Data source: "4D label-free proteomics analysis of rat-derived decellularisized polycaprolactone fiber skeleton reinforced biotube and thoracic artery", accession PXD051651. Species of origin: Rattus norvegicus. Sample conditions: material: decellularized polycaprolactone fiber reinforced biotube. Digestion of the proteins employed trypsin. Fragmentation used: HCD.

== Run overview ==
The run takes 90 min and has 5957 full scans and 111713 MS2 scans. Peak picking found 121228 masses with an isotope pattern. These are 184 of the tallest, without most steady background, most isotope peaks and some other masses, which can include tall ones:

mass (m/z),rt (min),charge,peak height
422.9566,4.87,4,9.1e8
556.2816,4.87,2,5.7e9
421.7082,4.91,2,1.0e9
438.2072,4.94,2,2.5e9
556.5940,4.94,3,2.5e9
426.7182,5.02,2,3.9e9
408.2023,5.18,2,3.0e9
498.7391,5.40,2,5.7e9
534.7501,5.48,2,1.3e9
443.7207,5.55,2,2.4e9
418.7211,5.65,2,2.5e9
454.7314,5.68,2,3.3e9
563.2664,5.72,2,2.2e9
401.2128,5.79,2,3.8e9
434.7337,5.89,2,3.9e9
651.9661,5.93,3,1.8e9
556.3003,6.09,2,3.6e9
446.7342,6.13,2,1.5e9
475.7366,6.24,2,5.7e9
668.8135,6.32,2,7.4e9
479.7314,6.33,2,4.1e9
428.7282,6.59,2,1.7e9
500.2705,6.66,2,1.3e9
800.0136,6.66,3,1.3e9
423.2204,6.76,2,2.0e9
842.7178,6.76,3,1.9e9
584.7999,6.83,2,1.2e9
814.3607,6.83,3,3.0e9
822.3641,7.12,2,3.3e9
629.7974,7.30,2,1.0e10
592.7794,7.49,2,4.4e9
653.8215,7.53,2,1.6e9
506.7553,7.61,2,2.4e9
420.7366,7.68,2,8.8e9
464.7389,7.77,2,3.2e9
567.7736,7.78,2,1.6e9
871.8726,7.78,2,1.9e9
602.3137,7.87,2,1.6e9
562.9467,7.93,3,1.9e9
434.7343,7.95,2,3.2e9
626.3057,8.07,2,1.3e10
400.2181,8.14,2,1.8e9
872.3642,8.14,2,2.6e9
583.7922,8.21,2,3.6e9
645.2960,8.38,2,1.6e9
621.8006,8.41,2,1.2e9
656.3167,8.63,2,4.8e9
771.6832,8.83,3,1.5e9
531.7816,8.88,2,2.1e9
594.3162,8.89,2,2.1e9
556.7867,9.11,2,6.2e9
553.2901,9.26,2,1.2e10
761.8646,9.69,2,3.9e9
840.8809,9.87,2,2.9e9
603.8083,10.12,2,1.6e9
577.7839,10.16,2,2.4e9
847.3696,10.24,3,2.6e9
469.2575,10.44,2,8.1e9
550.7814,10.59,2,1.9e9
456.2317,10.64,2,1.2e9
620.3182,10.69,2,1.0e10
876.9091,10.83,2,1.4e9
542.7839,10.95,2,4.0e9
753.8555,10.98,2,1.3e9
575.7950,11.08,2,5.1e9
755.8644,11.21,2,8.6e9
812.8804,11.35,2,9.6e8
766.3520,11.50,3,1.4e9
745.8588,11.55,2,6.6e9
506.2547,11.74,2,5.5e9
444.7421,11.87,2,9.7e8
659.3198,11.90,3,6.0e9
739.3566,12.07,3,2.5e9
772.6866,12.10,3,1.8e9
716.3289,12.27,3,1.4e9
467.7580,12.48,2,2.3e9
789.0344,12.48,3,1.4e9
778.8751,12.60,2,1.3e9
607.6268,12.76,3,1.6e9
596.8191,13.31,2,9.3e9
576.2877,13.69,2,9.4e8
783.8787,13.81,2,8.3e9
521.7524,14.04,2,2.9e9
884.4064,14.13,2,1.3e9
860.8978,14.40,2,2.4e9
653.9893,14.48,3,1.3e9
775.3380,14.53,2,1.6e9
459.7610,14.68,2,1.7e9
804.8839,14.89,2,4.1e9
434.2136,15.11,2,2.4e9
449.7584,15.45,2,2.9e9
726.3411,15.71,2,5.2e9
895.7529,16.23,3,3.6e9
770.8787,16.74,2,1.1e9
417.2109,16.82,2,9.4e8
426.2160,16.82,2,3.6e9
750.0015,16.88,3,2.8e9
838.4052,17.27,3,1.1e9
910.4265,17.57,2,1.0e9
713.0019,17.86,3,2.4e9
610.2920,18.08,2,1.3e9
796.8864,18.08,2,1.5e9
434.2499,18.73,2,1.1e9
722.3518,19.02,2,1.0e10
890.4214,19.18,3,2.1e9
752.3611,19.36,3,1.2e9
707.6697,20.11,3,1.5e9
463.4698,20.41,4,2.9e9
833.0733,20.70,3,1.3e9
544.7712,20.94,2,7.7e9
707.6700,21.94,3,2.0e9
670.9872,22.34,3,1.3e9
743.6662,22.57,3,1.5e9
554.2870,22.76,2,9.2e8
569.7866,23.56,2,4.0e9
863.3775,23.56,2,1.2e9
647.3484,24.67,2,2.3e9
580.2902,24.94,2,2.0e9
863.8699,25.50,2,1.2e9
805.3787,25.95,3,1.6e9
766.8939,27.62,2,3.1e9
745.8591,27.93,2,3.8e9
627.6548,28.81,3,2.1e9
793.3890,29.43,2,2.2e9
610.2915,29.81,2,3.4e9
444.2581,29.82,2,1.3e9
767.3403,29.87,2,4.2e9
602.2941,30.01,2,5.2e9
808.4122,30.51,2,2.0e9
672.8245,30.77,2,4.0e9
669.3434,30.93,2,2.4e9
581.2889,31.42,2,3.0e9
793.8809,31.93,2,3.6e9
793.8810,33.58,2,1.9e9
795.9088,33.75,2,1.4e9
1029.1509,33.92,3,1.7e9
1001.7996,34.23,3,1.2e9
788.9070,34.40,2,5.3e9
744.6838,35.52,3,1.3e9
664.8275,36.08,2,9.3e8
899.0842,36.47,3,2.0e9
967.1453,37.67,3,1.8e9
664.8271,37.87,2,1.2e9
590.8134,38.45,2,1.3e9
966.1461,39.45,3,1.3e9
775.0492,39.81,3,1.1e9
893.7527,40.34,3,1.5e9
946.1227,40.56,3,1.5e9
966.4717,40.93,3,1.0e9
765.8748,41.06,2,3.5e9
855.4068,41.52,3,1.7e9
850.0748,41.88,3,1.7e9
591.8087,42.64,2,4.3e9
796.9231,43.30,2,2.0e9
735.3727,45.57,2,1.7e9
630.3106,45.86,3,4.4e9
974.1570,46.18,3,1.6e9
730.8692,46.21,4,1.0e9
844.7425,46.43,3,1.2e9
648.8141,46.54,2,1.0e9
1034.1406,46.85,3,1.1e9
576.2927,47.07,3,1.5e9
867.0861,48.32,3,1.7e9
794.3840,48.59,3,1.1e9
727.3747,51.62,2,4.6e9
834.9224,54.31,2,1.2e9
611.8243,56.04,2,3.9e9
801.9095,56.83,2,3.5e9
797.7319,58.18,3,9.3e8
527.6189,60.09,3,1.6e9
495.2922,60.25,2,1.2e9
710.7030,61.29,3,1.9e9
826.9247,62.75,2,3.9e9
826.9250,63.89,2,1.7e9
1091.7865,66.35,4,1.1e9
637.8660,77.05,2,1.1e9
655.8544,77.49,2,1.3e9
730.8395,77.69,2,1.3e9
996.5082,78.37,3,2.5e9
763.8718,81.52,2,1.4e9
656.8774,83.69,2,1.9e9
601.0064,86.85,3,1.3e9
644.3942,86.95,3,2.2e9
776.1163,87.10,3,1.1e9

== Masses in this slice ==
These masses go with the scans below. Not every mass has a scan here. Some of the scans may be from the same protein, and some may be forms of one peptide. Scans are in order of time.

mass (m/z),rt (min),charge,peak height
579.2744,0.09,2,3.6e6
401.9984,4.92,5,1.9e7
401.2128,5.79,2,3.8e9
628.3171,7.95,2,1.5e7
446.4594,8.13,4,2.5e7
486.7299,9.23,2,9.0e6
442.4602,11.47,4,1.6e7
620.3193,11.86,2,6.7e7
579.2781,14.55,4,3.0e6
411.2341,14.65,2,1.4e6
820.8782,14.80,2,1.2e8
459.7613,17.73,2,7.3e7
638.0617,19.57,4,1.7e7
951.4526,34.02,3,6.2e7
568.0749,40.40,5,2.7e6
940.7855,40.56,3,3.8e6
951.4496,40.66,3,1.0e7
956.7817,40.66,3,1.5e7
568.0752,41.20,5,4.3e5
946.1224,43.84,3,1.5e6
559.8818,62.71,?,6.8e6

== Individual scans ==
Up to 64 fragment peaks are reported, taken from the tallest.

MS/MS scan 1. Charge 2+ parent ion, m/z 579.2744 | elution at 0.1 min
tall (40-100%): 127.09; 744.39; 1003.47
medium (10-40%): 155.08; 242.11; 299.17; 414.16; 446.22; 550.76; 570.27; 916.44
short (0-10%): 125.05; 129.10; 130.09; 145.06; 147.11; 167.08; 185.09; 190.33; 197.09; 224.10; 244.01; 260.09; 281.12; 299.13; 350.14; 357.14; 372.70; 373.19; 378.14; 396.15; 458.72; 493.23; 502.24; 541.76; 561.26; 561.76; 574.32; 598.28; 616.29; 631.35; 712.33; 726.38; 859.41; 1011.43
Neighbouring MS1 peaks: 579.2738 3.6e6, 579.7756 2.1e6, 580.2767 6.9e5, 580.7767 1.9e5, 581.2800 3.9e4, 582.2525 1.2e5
Proposed peptides:
1. GPSGDP(+15.99)GKP(+15.99)GEK [moderate, 75%]
Protein: Collagen alpha-2(I) chain (Col1a2, P02466), if the peptide is right
Peaks accounted for: 127.09 [a2], 129.10 [y1-H2O], 130.09 [y1-NH3], 145.06 [int(SG)], 147.11 [y1], 155.08 [b2], 167.08 [int(PS-H2O)], 185.09 [int(PS)], 224.10 [b3-H2O], 242.11 [b3], 260.09 [int(SGD)], 281.12 [b4-H2O], 299.13 [b4], 299.17 [int(P(+15.99)GK)], 357.14 [int(PSGD)], 372.70 [y7++], 396.15 [b5-H2O], 414.16 [b5], 446.22 [y4], 458.72 [y9++], 493.23 [y10-H2O++], 502.24 [y10++], 541.76 [y11-H2O++], 550.76 [y11++], 570.27 [precursor-H2O++], 574.32 [y5], 598.28 [int(P(+15.99)GKP(+15.99)GE)], 631.35 [y6], 712.33 [b8], 726.38 [y7-H2O], 744.39 [y7], 859.41 [y8], 916.44 [y9], 1003.47 [y10], 1011.43 [b11]

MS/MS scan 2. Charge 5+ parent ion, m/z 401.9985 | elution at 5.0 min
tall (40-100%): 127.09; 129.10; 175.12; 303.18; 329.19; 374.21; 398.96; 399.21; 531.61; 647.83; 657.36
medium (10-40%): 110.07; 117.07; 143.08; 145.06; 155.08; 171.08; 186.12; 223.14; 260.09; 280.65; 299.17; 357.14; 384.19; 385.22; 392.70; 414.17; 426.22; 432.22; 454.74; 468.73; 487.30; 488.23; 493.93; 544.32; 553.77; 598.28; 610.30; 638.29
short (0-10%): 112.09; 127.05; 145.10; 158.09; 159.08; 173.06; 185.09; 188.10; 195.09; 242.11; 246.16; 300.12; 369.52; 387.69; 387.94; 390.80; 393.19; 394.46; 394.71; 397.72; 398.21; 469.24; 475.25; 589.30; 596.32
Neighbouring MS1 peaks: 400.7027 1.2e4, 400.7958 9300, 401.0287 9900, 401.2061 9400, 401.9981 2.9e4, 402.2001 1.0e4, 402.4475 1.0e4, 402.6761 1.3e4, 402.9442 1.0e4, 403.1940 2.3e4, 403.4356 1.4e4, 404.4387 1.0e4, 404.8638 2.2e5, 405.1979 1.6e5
Proposed peptides:
1. GPSGDP(+15.99)GKP(+15.99)GEKGH(+15.99)P(+15.99)GLAGAR [very weak, 25%]
2. GP(+15.99)SGDP(+15.99)GKP(+15.99)GEKGHP(+15.99)GLAGAR [very weak, 5%]
Localization is not certain.
Protein: Collagen alpha-2(I) chain (Col1a2, P02466), if the peptide is right
Peaks accounted for, assuming the first: 110.07 [imm(H)], 112.09 [imm(R-NH3)], 117.07 [int(SG-CO)], 127.05 [int(SG-H2O)], 127.09 [a2], 143.08 [int(P(+15.99)G-CO)], 145.06 [int(SG)], 155.08 [b2], 158.09 [y1-NH3], 171.08 [int(P(+15.99)G)], 173.06 [int(GD)], 175.12 [y1], 185.09 [int(PS)], 186.12 [int(GK)], 242.11 [b3], 246.16 [y2], 260.09 [int(SGD)], 299.17 [int(P(+15.99)GK)], 300.12 [int(P(+15.99)GE)], 303.18 [y3], 329.19 [y7++], 357.14 [int(PSGD)], 374.21 [y4], 414.17 [b5], 432.22 [y13+++], 469.24 [int(P(+15.99)GKP(+15.99)G)], 487.30 [y5], 488.23 [b15+++], 493.93 [y15+++], 531.61 [y16+++], 544.32 [y6], 598.28 [int(P(+15.99)GKP(+15.99)GE)], 638.29 [int(P(+15.99)GEKGH(+15.99))], 647.83 [y13++], 657.36 [y7]

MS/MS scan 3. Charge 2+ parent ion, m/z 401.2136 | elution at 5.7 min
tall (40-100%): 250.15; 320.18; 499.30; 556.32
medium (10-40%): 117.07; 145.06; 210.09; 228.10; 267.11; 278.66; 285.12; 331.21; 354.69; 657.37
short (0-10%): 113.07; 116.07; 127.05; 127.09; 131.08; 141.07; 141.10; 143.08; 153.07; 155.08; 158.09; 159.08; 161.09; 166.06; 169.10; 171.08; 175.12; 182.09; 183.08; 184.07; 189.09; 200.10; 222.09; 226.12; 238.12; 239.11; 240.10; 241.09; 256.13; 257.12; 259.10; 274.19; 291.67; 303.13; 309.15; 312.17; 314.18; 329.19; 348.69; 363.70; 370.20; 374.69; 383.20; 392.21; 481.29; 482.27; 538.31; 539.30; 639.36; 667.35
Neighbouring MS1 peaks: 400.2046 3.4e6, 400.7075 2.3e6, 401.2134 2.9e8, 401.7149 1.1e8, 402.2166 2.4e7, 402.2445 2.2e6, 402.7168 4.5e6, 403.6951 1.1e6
Proposed peptides:
1. GSTGPAGVR [very strong, 99%]
Protein: Collagen alpha-2(I) chain (Col1a2, P02466)
Peaks accounted for: 117.07 [a2], 127.05 [b2-H2O], 127.09 [int(GP-CO)], 131.08 [int(TG-CO)], 141.07 [int(TG-H2O)], 141.10 [int(PA-CO)], 145.06 [b2], 155.08 [int(GP)], 158.09 [y1-NH3], 159.08 [int(TG)], 161.09 [int(ST-CO)], 169.10 [int(PA)], 171.08 [int(ST-H2O)], 175.12 [y1], 189.09 [int(ST)], 226.12 [int(GPA)], 228.10 [b3-H2O], 238.12 [int(TGP-H2O)], 250.15 [y5++], 256.13 [int(TGP)], 274.19 [y2], 278.66 [y6++], 285.12 [b4-H2O], 303.13 [b4], 314.18 [y3-NH3], 320.18 [y7-H2O++], 329.19 [y7++], 331.21 [y3], 363.70 [y8-H2O++], 392.21 [precursor-H2O++], 482.27 [y5-NH3], 499.30 [y5], 539.30 [y6-NH3], 556.32 [y6], 639.36 [y7-H2O], 657.37 [y7]

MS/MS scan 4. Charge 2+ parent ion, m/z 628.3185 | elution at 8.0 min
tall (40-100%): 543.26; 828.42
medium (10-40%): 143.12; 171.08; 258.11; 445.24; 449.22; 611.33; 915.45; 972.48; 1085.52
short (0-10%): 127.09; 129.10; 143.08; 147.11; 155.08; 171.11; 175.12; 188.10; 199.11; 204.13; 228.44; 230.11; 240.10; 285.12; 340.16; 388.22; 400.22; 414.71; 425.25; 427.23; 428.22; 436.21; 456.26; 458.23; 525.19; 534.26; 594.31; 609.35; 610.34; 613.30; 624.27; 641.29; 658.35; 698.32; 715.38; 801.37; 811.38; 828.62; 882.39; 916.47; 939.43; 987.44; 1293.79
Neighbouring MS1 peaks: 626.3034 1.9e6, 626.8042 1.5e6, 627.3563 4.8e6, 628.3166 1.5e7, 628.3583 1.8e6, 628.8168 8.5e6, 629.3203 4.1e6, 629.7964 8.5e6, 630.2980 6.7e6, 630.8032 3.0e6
Proposed peptides:
1. GLP(+15.99)GSP(+15.99)GNVGP(+15.99)AGK [moderate, 75%]
Protein: Collagen alpha-2(I) chain (Col1a2, P02466), if the peptide is right
Peaks accounted for: 129.10 [y1-H2O], 143.08 [int(P(+15.99)G-CO)], 143.12 [a2], 147.11 [y1], 171.08 [int(P(+15.99)G)], 171.11 [b2], 204.13 [y2], 240.10 [int(P(+15.99)GS-H2O)], 258.11 [int(P(+15.99)GS)], 285.12 [int(P(+15.99)GN)], 388.22 [y4], 400.22 [a5], 414.71 [y9++], 428.22 [b5], 445.24 [y5], 449.22 [y10-H2O++], 458.23 [y10++], 534.26 [y12-H2O++], 543.26 [y12++], 658.35 [y7], 715.38 [y8], 828.42 [y9], 915.45 [y10], 972.48 [y11], 1085.52 [y12]

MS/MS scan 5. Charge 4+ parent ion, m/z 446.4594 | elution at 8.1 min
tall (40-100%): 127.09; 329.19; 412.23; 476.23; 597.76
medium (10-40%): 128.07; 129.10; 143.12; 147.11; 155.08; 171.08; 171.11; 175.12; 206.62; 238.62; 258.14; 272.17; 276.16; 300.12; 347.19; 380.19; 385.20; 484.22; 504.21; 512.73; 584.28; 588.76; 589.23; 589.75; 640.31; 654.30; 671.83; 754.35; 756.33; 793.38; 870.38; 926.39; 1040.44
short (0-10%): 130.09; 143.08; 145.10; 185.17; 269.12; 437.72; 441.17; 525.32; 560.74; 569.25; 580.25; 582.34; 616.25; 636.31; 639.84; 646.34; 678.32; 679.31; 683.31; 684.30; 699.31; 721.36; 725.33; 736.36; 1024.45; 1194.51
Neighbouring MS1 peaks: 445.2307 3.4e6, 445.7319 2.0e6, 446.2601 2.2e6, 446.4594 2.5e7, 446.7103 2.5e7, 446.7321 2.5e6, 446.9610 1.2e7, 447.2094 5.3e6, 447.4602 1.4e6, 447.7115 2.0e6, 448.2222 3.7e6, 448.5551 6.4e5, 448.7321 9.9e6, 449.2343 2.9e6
Proposed peptides:
1. GPNGDAGRP(+15.99)GEP(+15.99)GLM(+15.99)GPR [moderate, 70%]
Protein: Collagen alpha-2(I) chain (Col1a2, P02466), if the peptide is right
Peaks accounted for: 127.09 [a2], 143.08 [int(P(+15.99)G-CO)], 143.12 [int(GL-CO)], 155.08 [b2], 171.08 [int(P(+15.99)G)], 171.11 [int(GL)], 175.12 [y1], 206.62 [y4-CH4SO++], 238.62 [y4++], 269.12 [b3], 272.17 [y2], 300.12 [int(P(+15.99)GE)], 329.19 [y3], 380.19 [y7++], 412.23 [y4-CH4SO], 441.17 [b5], 476.23 [y4], 504.21 [b11-NH3++], 512.73 [b11++], 525.32 [y5-CH4SO], 560.74 [b12-NH3++], 569.25 [b12++], 582.34 [y6-CH4SO], 588.76 [b13-H2O++], 597.76 [b13++], 636.31 [y12++], 646.34 [y6], 654.30 [b14++], 671.83 [y13++], 725.33 [b8], 756.33 [b16++], 1024.45 [b11], 1194.51 [b13]

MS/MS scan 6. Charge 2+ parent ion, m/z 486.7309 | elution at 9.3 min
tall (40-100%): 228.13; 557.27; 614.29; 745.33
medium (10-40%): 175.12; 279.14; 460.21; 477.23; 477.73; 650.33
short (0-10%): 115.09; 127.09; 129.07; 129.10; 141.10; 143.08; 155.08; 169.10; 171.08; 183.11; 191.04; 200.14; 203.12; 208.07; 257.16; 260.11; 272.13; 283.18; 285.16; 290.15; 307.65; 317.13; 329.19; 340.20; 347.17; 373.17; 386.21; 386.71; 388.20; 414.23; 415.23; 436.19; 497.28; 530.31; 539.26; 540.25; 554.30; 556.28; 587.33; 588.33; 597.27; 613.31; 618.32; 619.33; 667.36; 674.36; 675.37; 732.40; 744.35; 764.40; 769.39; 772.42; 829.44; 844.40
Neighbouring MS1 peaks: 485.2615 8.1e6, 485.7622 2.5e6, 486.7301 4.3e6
Proposed peptides:
1. AGVMGPP(+15.99)GN(+0.98)R [strong, 95%]
Protein: Collagen alpha-2(I) chain (Col1a2, P02466)
Peaks accounted for: 127.09 [int(GP-CO)], 129.07 [b2], 143.08 [int(P(+15.99)G-CO)], 155.08 [int(GP)], 171.08 [int(P(+15.99)G)], 175.12 [y1], 200.14 [a3], 228.13 [b3], 272.13 [y2-H2O], 279.14 [y5++], 290.15 [y2], 307.65 [y6++], 347.17 [y3], 373.17 [y7++], 460.21 [y4], 477.73 [precursor-H2O++], 540.25 [y5-NH3], 557.27 [y5], 597.27 [y6-NH3], 614.29 [y6], 745.33 [y7], 844.40 [y8]

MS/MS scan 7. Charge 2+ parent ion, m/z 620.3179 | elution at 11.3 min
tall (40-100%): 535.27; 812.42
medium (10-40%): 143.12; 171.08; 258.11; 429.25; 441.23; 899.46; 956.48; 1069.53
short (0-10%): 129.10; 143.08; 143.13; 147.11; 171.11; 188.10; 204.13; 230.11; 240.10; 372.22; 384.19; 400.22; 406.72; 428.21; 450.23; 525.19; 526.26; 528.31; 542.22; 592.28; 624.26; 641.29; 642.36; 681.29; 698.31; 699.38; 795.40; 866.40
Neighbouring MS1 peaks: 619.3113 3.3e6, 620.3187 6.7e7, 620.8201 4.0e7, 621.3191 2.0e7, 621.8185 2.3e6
Proposed peptides:
1. GLP(+15.99)GSP(+15.99)GNVGPAGK [strong, 90%]
Protein: Collagen alpha-2(I) chain (Col1a2, P02466)
Peaks accounted for: 129.10 [y1-H2O], 143.08 [int(P(+15.99)G-CO)], 143.12 [a2], 147.11 [y1], 171.08 [int(P(+15.99)G)], 171.11 [b2], 204.13 [y2], 240.10 [int(P(+15.99)GS-H2O)], 258.11 [int(P(+15.99)GS)], 372.22 [y4], 384.19 [int(P(+15.99)GNV)], 400.22 [a5], 406.72 [y9++], 428.21 [b5], 429.25 [y5], 441.23 [y10-H2O++], 450.23 [y10++], 526.26 [y12-H2O++], 528.31 [y6], 535.27 [y12++], 542.22 [int(P(+15.99)GSP(+15.99)GN)], 642.36 [y7], 699.38 [y8], 795.40 [y9-NH3], 812.42 [y9], 899.46 [y10], 956.48 [y11], 1069.53 [y12]

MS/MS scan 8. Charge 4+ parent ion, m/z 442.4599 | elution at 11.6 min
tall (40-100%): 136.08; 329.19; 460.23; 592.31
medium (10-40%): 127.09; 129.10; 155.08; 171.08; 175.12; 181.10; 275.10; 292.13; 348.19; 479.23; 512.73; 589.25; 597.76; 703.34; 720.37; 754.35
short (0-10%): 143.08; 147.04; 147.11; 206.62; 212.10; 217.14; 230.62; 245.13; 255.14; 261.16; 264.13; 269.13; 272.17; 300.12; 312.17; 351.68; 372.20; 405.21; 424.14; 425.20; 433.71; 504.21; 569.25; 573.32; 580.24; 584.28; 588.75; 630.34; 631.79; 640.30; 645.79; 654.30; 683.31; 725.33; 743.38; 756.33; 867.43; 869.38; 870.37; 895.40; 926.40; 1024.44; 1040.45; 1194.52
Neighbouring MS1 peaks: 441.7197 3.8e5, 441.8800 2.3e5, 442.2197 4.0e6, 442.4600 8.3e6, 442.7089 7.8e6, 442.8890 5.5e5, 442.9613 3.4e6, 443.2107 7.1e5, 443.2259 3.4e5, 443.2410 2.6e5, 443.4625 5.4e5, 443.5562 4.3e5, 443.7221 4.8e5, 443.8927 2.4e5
Proposed peptides:
1. GPNGDAGRP(+15.99)GEP(+15.99)GLMGPR [moderate, 70%]
Protein: Collagen alpha-2(I) chain (Col1a2, P02466), if the peptide is right
Peaks accounted for: 127.09 [a2], 143.08 [int(P(+15.99)G-CO)], 155.08 [b2], 171.08 [int(P(+15.99)G)], 175.12 [y1], 212.10 [int(PN)], 217.14 [int(LM-CO)], 230.62 [y4++], 245.13 [int(LM)], 255.14 [y2-NH3], 269.13 [b3], 272.17 [y2], 300.12 [int(P(+15.99)GE)], 312.17 [y3-NH3], 329.19 [y3], 372.20 [y7++], 424.14 [b5-NH3], 460.23 [y4], 504.21 [b11-NH3++], 512.73 [b11++], 569.25 [b12++], 573.32 [y5], 588.75 [b13-H2O++], 589.25 [b13-NH3++], 597.76 [b13++], 630.34 [y6], 645.79 [b14-NH3++], 654.30 [b14++], 725.33 [b8], 743.38 [y7], 895.40 [b10], 1024.44 [b11]

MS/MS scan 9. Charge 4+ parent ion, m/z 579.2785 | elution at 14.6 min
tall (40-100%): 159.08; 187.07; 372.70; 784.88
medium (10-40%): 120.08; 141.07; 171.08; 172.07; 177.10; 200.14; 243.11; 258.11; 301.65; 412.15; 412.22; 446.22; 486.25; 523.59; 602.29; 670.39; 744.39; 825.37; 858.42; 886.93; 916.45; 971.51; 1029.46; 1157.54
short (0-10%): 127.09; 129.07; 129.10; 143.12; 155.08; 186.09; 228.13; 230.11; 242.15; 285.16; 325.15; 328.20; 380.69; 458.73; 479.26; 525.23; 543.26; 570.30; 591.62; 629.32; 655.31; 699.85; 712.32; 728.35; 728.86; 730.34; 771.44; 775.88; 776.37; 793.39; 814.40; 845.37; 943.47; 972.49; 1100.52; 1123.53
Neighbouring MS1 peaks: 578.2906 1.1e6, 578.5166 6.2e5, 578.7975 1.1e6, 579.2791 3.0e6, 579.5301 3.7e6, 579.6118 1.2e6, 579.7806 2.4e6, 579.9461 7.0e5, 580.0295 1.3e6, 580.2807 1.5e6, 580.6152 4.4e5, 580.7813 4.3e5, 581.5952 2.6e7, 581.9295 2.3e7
Proposed peptides:
1. GEAGNIGFP(+15.99)GP(+15.99)KGPSGDP(+15.99)GKP(+15.99)GEK [moderate, 75%]
Protein: Collagen alpha-2(I) chain (Col1a2, P02466), if the peptide is right
Peaks accounted for: 120.08 [imm(F)], 127.09 [int(GP-CO)], 129.07 [int(AG)], 129.10 [y1-H2O], 155.08 [int(GP)], 159.08 [a2], 171.08 [int(P(+15.99)G)], 172.07 [int(GN)], 187.07 [b2], 200.14 [int(NI-CO)], 228.13 [int(NI)], 230.11 [a3], 242.15 [int(P(+15.99)K)], 243.11 [int(AGN)], 258.11 [b3], 285.16 [int(GNI)], 372.70 [y7++], 412.15 [b5-NH3], 412.22 [int(P(+15.99)GP(+15.99)K)], 446.22 [y4], 523.59 [y16+++], 525.23 [b6-NH3], 591.62 [y18+++], 629.32 [y19+++], 728.35 [b16++], 744.39 [y7], 775.88 [y16-H2O++], 776.37 [y16-NH3++], 784.88 [y16++], 858.42 [y17++], 886.93 [y18++], 943.47 [y19++], 1029.46 [b11], 1100.52 [y11]

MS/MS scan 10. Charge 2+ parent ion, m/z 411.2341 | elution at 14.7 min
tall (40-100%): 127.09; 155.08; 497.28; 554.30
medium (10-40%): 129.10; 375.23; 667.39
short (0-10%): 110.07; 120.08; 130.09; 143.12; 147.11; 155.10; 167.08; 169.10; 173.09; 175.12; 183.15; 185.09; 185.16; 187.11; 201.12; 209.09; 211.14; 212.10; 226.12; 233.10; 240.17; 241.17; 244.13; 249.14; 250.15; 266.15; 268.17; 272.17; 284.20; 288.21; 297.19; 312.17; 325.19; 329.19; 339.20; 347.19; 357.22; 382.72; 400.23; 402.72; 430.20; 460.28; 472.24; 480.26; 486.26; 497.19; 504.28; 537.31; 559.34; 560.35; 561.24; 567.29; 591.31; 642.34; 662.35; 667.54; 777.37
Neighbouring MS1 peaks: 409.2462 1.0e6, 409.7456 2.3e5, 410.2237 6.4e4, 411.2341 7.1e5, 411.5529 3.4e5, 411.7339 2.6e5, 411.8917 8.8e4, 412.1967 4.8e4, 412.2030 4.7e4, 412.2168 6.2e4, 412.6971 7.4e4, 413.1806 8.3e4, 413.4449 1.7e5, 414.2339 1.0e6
Proposed peptides:
1. GPIGPAGPR [very strong, 99%]
Protein: Collagen alpha-2(I) chain (Col1a2, P02466)
Peaks accounted for: 127.09 [a2], 155.08 [b2], 169.10 [int(PA)], 175.12 [y1], 183.15 [int(PI-CO)], 211.14 [int(PI)], 226.12 [int(GPA)], 240.17 [a3], 241.17 [a3 isotope], 249.14 [y5++], 250.15 [b3-H2O], 268.17 [b3], 272.17 [y2], 297.19 [a4], 312.17 [y3-NH3], 325.19 [b4], 329.19 [y3], 382.72 [y8++], 400.23 [y4], 402.72 [precursor-NH3++], 480.26 [y5-NH3], 497.28 [y5], 554.30 [y6], 667.39 [y7]

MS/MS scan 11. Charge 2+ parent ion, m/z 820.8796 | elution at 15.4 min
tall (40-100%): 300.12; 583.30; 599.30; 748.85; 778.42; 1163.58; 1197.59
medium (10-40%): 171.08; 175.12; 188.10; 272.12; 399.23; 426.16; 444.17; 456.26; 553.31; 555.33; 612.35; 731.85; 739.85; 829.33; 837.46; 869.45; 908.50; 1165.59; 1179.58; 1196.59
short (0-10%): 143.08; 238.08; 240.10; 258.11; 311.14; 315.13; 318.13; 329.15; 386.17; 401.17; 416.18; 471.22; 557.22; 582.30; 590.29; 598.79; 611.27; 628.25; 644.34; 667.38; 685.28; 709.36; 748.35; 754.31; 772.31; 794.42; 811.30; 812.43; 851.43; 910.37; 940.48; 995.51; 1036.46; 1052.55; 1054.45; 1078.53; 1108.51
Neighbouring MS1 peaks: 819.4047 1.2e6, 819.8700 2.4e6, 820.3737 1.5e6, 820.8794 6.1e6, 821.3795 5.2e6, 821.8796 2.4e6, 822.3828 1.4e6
Proposed peptides: no reliable match

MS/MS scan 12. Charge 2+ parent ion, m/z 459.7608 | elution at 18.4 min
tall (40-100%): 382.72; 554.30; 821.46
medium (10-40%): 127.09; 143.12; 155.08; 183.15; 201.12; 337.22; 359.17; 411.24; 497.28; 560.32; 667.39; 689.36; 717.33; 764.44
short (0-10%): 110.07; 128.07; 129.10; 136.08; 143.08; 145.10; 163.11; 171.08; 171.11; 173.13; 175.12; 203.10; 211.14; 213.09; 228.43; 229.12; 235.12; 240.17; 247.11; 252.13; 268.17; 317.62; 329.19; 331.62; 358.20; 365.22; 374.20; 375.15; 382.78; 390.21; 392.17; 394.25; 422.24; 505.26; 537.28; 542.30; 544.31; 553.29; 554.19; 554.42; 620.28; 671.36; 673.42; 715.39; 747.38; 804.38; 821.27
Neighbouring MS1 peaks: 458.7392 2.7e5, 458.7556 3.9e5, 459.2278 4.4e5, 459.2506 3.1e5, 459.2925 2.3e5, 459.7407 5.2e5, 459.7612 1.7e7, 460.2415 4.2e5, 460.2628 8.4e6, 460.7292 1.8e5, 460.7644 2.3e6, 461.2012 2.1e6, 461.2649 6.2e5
Relative to scan 10, this peptide measures about 97.05 Da heavier. Shared peaks include scan 10's y1, y3, y5, y6, y7 and y8++. Moved by the same mass: scan 10's b2 to 252.13 (b3 here), b3 to 365.22 (b4 here), b4 to 422.24 (b5 here).
Proposed peptides:
1. PGPIGPAGPR [very strong, 99%]
Protein: Collagen alpha-2(I) chain (Col1a2, P02466)
Peaks accounted for: 127.09 [a2], 143.12 [int(IG-CO)], 155.08 [b2], 171.11 [int(IG)], 175.12 [y1], 183.15 [int(PI-CO)], 211.14 [int(PI)], 252.13 [b3], 268.17 [int(GPI)], 329.19 [y3], 337.22 [a4], 365.22 [b4], 382.72 [y8++], 394.25 [a5], 411.24 [y9++], 422.24 [b5], 497.28 [y5], 537.28 [y6-NH3], 554.30 [y6], 667.39 [y7], 764.44 [y8], 821.46 [y9]

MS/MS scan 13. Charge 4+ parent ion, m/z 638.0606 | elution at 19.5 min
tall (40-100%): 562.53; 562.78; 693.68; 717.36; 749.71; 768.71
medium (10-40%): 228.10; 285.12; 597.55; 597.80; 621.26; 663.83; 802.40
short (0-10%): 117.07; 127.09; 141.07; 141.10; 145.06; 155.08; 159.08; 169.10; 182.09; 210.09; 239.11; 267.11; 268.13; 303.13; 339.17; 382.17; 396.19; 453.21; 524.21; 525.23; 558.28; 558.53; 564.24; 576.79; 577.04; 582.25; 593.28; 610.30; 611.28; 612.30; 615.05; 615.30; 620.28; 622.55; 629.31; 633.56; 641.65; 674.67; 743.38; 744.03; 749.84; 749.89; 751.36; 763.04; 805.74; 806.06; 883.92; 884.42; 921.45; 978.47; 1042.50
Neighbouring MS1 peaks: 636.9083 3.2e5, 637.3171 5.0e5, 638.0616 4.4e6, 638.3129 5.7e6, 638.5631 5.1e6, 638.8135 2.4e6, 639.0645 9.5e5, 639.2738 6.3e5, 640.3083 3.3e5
Proposed peptides:
1. GSTGPAGVRGPNGDAGRP(+15.99)GEPGLM(+15.99)GPR [very weak, 20%]
2. GSTGPAGVRGPNGDAGRP(+15.99)GEP(+15.99)GLMGPR [very weak, 10%]
Localization is not certain.
Protein: Collagen alpha-2(I) chain (Col1a2, P02466), if the peptide is right
Peaks accounted for, assuming the first: 117.07 [a2], 127.09 [int(GP-CO)], 141.07 [int(TG-H2O)], 141.10 [int(PA-CO)], 145.06 [b2], 155.08 [int(GP)], 159.08 [int(TG)], 169.10 [int(PA)], 228.10 [b3-H2O], 285.12 [b4-H2O], 303.13 [b4], 382.17 [b5-H2O], 453.21 [b6-H2O], 576.79 [y24++++], 577.04 [y24++++ isotope], 629.31 [y6-NH3], 633.56 [precursor-H2O++++], 641.65 [y19+++], 663.83 [y13++], 674.67 [y20+++], 693.68 [y21+++], 717.36 [y22+++], 743.38 [y7], 749.71 [y23+++], 768.71 [y24+++], 802.40 [y25+++], 883.92 [y18++], 1042.50 [y10]

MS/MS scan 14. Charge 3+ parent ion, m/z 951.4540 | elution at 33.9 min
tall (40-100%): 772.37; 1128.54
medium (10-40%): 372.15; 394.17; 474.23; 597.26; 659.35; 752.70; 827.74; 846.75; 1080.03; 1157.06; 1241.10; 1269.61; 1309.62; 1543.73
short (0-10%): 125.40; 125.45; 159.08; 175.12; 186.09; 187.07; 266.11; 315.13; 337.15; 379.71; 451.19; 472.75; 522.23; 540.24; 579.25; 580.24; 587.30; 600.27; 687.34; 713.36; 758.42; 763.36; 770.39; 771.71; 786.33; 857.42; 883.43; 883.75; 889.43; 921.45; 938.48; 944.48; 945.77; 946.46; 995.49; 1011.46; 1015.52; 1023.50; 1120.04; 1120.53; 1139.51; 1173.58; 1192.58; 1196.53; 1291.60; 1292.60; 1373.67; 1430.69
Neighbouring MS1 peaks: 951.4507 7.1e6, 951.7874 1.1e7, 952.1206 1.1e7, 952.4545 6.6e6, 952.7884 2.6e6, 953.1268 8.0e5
Proposed peptides:
1. GEQGPAGPP(+15.99)GFQGLP(+15.99)GP(+15.99)SGTAGEVGKP(+15.99)GER [moderate, 75%]
Protein: Collagen alpha-2(I) chain (Col1a2, P02466), if the peptide is right
Peaks accounted for: 159.08 [a2], 175.12 [y1], 186.09 [int(QG)], 187.07 [b2], 315.13 [b3], 372.15 [b4], 379.71 [y7++], 451.19 [b5-H2O], 472.75 [y9++], 474.23 [y4], 522.23 [b6-H2O], 540.24 [b6], 579.25 [b7-H2O], 580.24 [b7-NH3], 587.30 [y12++], 597.26 [b7], 659.35 [y6], 687.34 [y14++], 758.42 [y7], 763.36 [y16-H2O++], 772.37 [y16++], 846.75 [y27+++], 857.42 [y18++], 889.43 [y28+++], 921.45 [y19++], 944.48 [y9], 945.77 [precursor-NH3+++], 1011.46 [b11], 1015.52 [y10], 1023.50 [y21++], 1080.03 [y22++], 1120.04 [y23-NH3++], 1128.54 [y23++], 1139.51 [b12], 1157.06 [y24++], 1173.58 [y12], 1192.58 [y25++], 1196.53 [b13], 1241.10 [y26++], 1269.61 [y27++], 1291.60 [b14-H2O], 1292.60 [b14-NH3], 1309.62 [b14], 1373.67 [y14], 1430.69 [y15], 1543.73 [y16]

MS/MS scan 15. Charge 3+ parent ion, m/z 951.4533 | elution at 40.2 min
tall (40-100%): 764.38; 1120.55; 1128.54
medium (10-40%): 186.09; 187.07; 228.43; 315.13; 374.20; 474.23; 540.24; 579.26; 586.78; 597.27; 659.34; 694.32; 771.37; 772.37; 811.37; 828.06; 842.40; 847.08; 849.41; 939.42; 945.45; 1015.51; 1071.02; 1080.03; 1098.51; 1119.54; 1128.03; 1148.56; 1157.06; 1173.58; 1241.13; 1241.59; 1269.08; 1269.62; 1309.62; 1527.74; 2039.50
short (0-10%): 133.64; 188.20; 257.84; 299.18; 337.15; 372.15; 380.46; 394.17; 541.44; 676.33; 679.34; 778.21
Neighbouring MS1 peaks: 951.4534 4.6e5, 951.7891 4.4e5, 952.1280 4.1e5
Proposed peptides: unidentified

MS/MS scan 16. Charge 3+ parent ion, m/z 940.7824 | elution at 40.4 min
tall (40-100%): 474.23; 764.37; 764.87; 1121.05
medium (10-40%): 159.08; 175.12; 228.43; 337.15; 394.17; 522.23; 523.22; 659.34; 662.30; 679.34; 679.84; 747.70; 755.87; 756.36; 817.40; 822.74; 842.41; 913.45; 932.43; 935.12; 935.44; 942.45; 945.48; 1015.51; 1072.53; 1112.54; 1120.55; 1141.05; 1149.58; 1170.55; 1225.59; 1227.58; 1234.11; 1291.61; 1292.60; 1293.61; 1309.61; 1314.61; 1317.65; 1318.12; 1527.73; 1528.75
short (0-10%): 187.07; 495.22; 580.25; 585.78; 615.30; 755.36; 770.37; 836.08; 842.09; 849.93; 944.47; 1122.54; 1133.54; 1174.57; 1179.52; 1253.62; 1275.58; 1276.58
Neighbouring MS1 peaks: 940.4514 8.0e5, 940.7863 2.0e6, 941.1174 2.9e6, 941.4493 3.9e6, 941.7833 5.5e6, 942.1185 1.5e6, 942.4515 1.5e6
Proposed peptides:
1. GEQGPAGPPGFQGLP(+15.99)GPSGTAGEVGKP(+15.99)GER [very weak, 35%]
Protein: Collagen alpha-2(I) chain (Col1a2, P02466), if the peptide is right
Peaks accounted for: 159.08 [a2], 175.12 [y1], 187.07 [b2], 474.23 [y4], 522.23 [b6-H2O], 523.22 [b6-NH3], 659.34 [y6], 679.34 [y14++], 679.84 [y14++ isotope], 755.36 [y16-H2O++], 755.87 [y16-NH3++], 756.36 [y16-NH3++ isotope], 764.37 [y16++], 764.87 [y16++ isotope], 913.45 [y19++], 935.12 [precursor-NH3+++], 944.47 [y9], 1015.51 [y10], 1112.54 [y23++], 1141.05 [y24++], 1253.62 [y27++], 1275.58 [b14-H2O], 1276.58 [b14-NH3], 1293.61 [b14], 1314.61 [b29-H2O++], 1317.65 [y28++], 1527.73 [y16]

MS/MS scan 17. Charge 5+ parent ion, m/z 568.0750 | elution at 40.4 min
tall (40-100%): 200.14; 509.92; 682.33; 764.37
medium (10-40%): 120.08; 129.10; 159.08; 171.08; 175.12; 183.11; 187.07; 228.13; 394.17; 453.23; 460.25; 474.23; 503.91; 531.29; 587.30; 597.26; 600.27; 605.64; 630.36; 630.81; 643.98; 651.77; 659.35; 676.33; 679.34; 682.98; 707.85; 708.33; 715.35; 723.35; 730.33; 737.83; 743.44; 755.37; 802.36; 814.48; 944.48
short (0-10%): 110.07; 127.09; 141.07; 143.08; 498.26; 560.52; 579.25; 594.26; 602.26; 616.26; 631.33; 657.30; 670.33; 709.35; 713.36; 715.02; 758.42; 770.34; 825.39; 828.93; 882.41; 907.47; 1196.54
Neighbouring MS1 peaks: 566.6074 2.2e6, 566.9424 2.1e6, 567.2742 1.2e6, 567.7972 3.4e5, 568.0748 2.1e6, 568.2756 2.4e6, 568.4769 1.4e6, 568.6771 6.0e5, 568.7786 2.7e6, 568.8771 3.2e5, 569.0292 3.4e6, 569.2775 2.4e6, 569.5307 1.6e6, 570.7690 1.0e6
Proposed peptides:
1. GEQGPAGPP(+15.99)GFQGLP(+15.99)GPSGTAGEVGKP(+15.99)GER [very weak, 35%]
Protein: Collagen alpha-2(I) chain (Col1a2, P02466), if the peptide is right
Peaks accounted for: 120.08 [imm(F)], 143.08 [int(P(+15.99)G-CO)], 159.08 [a2], 171.08 [int(P(+15.99)G)], 175.12 [y1], 187.07 [b2], 453.23 [y14+++], 474.23 [y4], 509.92 [y16+++], 579.25 [b7-H2O], 587.30 [y12++], 597.26 [b7], 600.27 [int(PP(+15.99)GFQG)], 630.81 [y13++], 659.35 [y6], 670.33 [y14-H2O++], 679.34 [y14++], 707.85 [y15++], 715.02 [y22+++], 755.37 [y16-H2O++], 758.42 [y7], 764.37 [y16++], 944.48 [y9], 1196.54 [b13]

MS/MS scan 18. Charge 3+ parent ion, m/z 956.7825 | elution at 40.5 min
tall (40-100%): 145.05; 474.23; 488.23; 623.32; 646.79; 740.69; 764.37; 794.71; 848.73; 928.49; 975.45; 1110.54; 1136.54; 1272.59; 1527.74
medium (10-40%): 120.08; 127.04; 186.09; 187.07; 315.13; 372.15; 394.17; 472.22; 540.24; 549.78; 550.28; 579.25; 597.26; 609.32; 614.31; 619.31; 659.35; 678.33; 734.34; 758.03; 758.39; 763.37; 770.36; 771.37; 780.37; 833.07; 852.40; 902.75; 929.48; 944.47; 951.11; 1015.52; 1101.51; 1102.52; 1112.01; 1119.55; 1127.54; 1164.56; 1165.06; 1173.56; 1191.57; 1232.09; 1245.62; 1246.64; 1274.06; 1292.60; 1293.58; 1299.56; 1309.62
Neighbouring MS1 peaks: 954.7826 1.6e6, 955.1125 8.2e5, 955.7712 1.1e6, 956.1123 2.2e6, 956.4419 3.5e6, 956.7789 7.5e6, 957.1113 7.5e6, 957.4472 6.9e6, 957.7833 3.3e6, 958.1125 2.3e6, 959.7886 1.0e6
Proposed peptides: unassigned

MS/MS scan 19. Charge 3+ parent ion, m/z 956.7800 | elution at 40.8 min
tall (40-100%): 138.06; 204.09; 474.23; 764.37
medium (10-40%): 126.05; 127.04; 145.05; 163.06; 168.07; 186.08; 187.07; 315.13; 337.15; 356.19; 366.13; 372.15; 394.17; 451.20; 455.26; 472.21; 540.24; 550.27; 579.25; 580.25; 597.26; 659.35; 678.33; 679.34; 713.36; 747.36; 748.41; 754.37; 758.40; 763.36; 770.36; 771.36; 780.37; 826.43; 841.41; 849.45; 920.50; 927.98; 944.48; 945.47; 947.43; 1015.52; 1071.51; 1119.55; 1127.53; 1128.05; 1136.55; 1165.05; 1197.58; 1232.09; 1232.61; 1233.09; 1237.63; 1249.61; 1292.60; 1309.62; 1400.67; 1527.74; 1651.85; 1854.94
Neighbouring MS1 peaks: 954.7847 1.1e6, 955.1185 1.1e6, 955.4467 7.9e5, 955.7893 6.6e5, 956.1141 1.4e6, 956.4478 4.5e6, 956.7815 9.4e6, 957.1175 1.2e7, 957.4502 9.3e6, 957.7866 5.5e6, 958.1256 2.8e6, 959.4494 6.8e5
Proposed peptides: unassigned

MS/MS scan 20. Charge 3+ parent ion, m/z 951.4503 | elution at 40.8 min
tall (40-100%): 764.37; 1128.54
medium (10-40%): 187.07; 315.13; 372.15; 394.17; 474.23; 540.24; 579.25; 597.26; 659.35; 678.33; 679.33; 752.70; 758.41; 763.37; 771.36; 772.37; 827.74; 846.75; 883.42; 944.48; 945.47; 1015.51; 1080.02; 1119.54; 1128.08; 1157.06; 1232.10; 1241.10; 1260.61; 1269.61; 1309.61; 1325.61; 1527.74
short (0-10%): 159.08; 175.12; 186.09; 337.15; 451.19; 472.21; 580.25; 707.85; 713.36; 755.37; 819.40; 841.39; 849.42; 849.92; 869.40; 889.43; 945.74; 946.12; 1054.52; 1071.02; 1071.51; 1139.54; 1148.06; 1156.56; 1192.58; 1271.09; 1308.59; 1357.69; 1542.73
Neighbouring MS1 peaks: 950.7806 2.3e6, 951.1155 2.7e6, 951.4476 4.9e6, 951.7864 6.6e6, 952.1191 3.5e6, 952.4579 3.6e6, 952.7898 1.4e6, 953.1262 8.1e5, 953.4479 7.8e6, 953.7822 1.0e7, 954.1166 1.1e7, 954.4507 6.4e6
Proposed peptides:
1. GEQGPAGP(+15.99)P(+15.99)GFQGLP(+15.99)GPSGTAGEVGKP(+15.99)GER [very weak, 25%]
Protein: Collagen alpha-2(I) chain (Col1a2, P02466), if the peptide is right
Peaks accounted for: 159.08 [a2], 175.12 [y1], 186.09 [int(QG)], 187.07 [b2], 315.13 [b3], 372.15 [b4], 451.19 [b5-H2O], 474.23 [y4], 540.24 [b6], 579.25 [b7-H2O], 597.26 [b7], 659.35 [y6], 679.33 [y14++], 707.85 [y15++], 755.37 [y16-H2O++], 758.41 [y7], 764.37 [y16++], 846.75 [y27+++], 849.42 [y18++], 849.92 [y18++ isotope], 889.43 [y28+++], 944.48 [y9], 1015.51 [y10], 1119.54 [y23-H2O++], 1128.54 [y23++], 1148.06 [y24-H2O++], 1156.56 [y12-NH3], 1157.06 [y24++], 1192.58 [y25++], 1232.10 [y26-H2O++], 1241.10 [y26++], 1260.61 [y13], 1269.61 [y27++], 1308.59 [b14-NH3], 1325.61 [b14], 1527.74 [y16]

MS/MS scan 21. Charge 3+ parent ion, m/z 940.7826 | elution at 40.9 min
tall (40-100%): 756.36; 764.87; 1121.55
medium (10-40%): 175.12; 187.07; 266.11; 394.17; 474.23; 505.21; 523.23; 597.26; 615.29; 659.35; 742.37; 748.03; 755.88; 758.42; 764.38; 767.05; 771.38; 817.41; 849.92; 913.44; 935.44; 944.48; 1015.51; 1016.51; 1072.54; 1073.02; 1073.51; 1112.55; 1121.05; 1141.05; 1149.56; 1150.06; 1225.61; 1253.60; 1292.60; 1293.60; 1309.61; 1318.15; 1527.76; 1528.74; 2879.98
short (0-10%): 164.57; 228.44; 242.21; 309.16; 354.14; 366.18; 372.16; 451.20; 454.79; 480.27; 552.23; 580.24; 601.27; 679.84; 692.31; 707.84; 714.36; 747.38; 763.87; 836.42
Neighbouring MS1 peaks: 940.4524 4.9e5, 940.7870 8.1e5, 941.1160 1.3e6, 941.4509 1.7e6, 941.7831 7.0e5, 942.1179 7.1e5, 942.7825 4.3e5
Proposed peptides:
1. GEQGPAGPPGFQGLP(+15.99)GPSGTAGEVGKP(+15.99)GER [very weak, 35%]
Protein: Collagen alpha-2(I) chain (Col1a2, P02466), if the peptide is right
Peaks accounted for: 175.12 [y1], 187.07 [b2], 354.14 [b4-H2O], 372.16 [b4], 451.20 [b5-H2O], 474.23 [y4], 580.24 [b7-NH3], 597.26 [b7], 659.35 [y6], 707.84 [y15++], 758.42 [y7], 764.38 [y16++], 913.44 [y19++], 944.48 [y9], 1015.51 [y10], 1016.51 [y10 isotope], 1112.55 [y23++], 1141.05 [y24++], 1253.60 [y27++], 1293.60 [b14], 1527.76 [y16]

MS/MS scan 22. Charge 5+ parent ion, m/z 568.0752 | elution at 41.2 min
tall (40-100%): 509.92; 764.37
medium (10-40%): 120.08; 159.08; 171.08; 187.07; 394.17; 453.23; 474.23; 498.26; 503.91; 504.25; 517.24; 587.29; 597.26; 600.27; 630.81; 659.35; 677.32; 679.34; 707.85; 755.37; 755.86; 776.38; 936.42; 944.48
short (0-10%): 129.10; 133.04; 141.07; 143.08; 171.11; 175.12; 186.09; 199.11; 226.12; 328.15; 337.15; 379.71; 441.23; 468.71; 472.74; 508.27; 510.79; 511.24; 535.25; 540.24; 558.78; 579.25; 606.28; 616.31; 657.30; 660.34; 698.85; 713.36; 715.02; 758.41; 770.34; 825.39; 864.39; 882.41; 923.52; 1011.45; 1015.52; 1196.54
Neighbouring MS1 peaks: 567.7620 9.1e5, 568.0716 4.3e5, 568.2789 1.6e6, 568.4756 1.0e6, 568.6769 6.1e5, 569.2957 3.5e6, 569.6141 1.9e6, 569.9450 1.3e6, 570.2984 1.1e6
Proposed peptides:
1. GEQGPAGPP(+15.99)GFQGLP(+15.99)GPSGTAGEVGKP(+15.99)GER [moderate, 70%]
Protein: Collagen alpha-2(I) chain (Col1a2, P02466), if the peptide is right
Peaks accounted for: 120.08 [imm(F)], 143.08 [int(P(+15.99)G-CO)], 159.08 [a2], 171.08 [int(P(+15.99)G)], 171.11 [int(GL)], 175.12 [y1], 186.09 [int(QG)], 187.07 [b2], 226.12 [int(GPA)], 379.71 [y7++], 453.23 [y14+++], 472.74 [y9++], 474.23 [y4], 508.27 [y10++], 509.92 [y16+++], 540.24 [b6], 579.25 [b7-H2O], 587.29 [y12++], 597.26 [b7], 600.27 [int(PP(+15.99)GFQG)], 616.31 [int(P(+15.99)GFQGL)], 630.81 [y13++], 659.35 [y6], 679.34 [y14++], 698.85 [y15-H2O++], 707.85 [y15++], 715.02 [y22+++], 755.37 [y16-H2O++], 755.86 [y16-NH3++], 758.41 [y7], 764.37 [y16++], 864.39 [b10], 944.48 [y9], 1011.45 [b11], 1015.52 [y10], 1196.54 [b13]

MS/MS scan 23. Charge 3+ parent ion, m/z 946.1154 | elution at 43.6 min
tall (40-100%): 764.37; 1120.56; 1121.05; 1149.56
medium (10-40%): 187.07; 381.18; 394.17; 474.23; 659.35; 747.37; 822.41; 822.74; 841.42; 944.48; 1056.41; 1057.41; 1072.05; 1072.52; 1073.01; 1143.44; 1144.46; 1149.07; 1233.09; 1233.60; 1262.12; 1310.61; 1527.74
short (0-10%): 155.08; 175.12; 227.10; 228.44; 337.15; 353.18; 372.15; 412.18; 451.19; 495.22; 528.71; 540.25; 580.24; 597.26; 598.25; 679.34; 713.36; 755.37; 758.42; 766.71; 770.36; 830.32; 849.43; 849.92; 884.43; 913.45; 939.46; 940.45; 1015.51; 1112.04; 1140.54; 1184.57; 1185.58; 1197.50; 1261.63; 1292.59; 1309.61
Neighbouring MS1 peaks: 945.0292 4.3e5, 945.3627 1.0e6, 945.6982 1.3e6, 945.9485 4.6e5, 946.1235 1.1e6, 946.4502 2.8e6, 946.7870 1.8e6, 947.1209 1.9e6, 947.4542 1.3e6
Proposed peptides:
1. GEQGPAGPP(+15.99)GFQGLP(+15.99)GPSGTAGEVGKP(+15.99)GER [very weak, 35%]
Protein: Collagen alpha-2(I) chain (Col1a2, P02466), if the peptide is right
Peaks accounted for: 155.08 [int(GP)], 175.12 [y1], 187.07 [b2], 372.15 [b4], 412.18 [int(EQGP)], 451.19 [b5-H2O], 474.23 [y4], 540.25 [b6], 580.24 [b7-NH3], 597.26 [b7], 659.35 [y6], 679.34 [y14++], 755.37 [y16-H2O++], 758.42 [y7], 764.37 [y16++], 841.42 [y27+++], 849.43 [y18++], 913.45 [y19++], 940.45 [precursor-NH3+++], 944.48 [y9], 1015.51 [y10], 1112.04 [y23-NH3++], 1120.56 [y23++], 1140.54 [y24-NH3++], 1149.07 [y24++], 1149.56 [y24++ isotope], 1184.57 [y25++], 1233.09 [y26++], 1233.60 [y26++ isotope], 1261.63 [y27++], 1292.59 [b14-NH3], 1309.61 [b14], 1527.74 [y16]

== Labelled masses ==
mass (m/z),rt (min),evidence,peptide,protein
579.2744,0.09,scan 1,GPSGDP(+15.99)GKP(+15.99)GEK (uncertain),"Col1a2, if the peptide is right"
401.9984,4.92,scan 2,GPSGDP(+15.99)GKP(+15.99)GEKGH(+15.99)P(+15.99)GLAGAR (only a guess),"Col1a2, if the peptide is right"
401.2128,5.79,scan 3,GSTGPAGVR,Col1a2
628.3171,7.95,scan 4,GLP(+15.99)GSP(+15.99)GNVGP(+15.99)AGK (uncertain),"Col1a2, if the peptide is right"
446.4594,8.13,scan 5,GPNGDAGRP(+15.99)GEP(+15.99)GLM(+15.99)GPR (uncertain),"Col1a2, if the peptide is right"
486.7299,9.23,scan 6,AGVMGPP(+15.99)GN(+0.98)R,Col1a2
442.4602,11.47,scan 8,GPNGDAGRP(+15.99)GEP(+15.99)GLMGPR (uncertain),"Col1a2, if the peptide is right"
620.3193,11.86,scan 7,GLP(+15.99)GSP(+15.99)GNVGPAGK,Col1a2
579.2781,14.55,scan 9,GEAGNIGFP(+15.99)GP(+15.99)KGPSGDP(+15.99)GKP(+15.99)GEK (uncertain),"Col1a2, if the peptide is right"
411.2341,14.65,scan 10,GPIGPAGPR,Col1a2
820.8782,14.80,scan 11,no label,-
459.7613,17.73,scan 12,PGPIGPAGPR,Col1a2
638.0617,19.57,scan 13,GSTGPAGVRGPNGDAGRP(+15.99)GEPGLM(+15.99)GPR (only a guess),"Col1a2, if the peptide is right"
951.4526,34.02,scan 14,GEQGPAGPP(+15.99)GFQGLP(+15.99)GP(+15.99)SGTAGEVGKP(+15.99)GER (uncertain),"Col1a2, if the peptide is right"
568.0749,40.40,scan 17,GEQGPAGPP(+15.99)GFQGLP(+15.99)GPSGTAGEVGKP(+15.99)GER (only a guess),"Col1a2, if the peptide is right"
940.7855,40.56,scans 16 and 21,GEQGPAGPPGFQGLP(+15.99)GPSGTAGEVGKP(+15.99)GER (only a guess),"Col1a2, if the peptide is right"
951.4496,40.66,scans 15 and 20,GEQGPAGP(+15.99)P(+15.99)GFQGLP(+15.99)GPSGTAGEVGKP(+15.99)GER (only a guess),"Col1a2, if the peptide is right"
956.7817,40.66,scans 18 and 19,no label,-
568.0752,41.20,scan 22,GEQGPAGPP(+15.99)GFQGLP(+15.99)GPSGTAGEVGKP(+15.99)GER (uncertain),"Col1a2, if the peptide is right"
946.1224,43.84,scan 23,GEQGPAGPP(+15.99)GFQGLP(+15.99)GPSGTAGEVGKP(+15.99)GER (only a guess),"Col1a2, if the peptide is right"
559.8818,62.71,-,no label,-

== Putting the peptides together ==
- Scans 3, 6, 7, 10 and 12: 5 peptides of Collagen alpha-2(I) chain (Col1a2, P02466). These scans cover residues 420-438, 457-470 and 483-492 of its 1372 residues. Scans 1, 2, 4, 5, 8, 9, 13, 14, 16, 17, 20, 21, 22 and 23 may belong here too.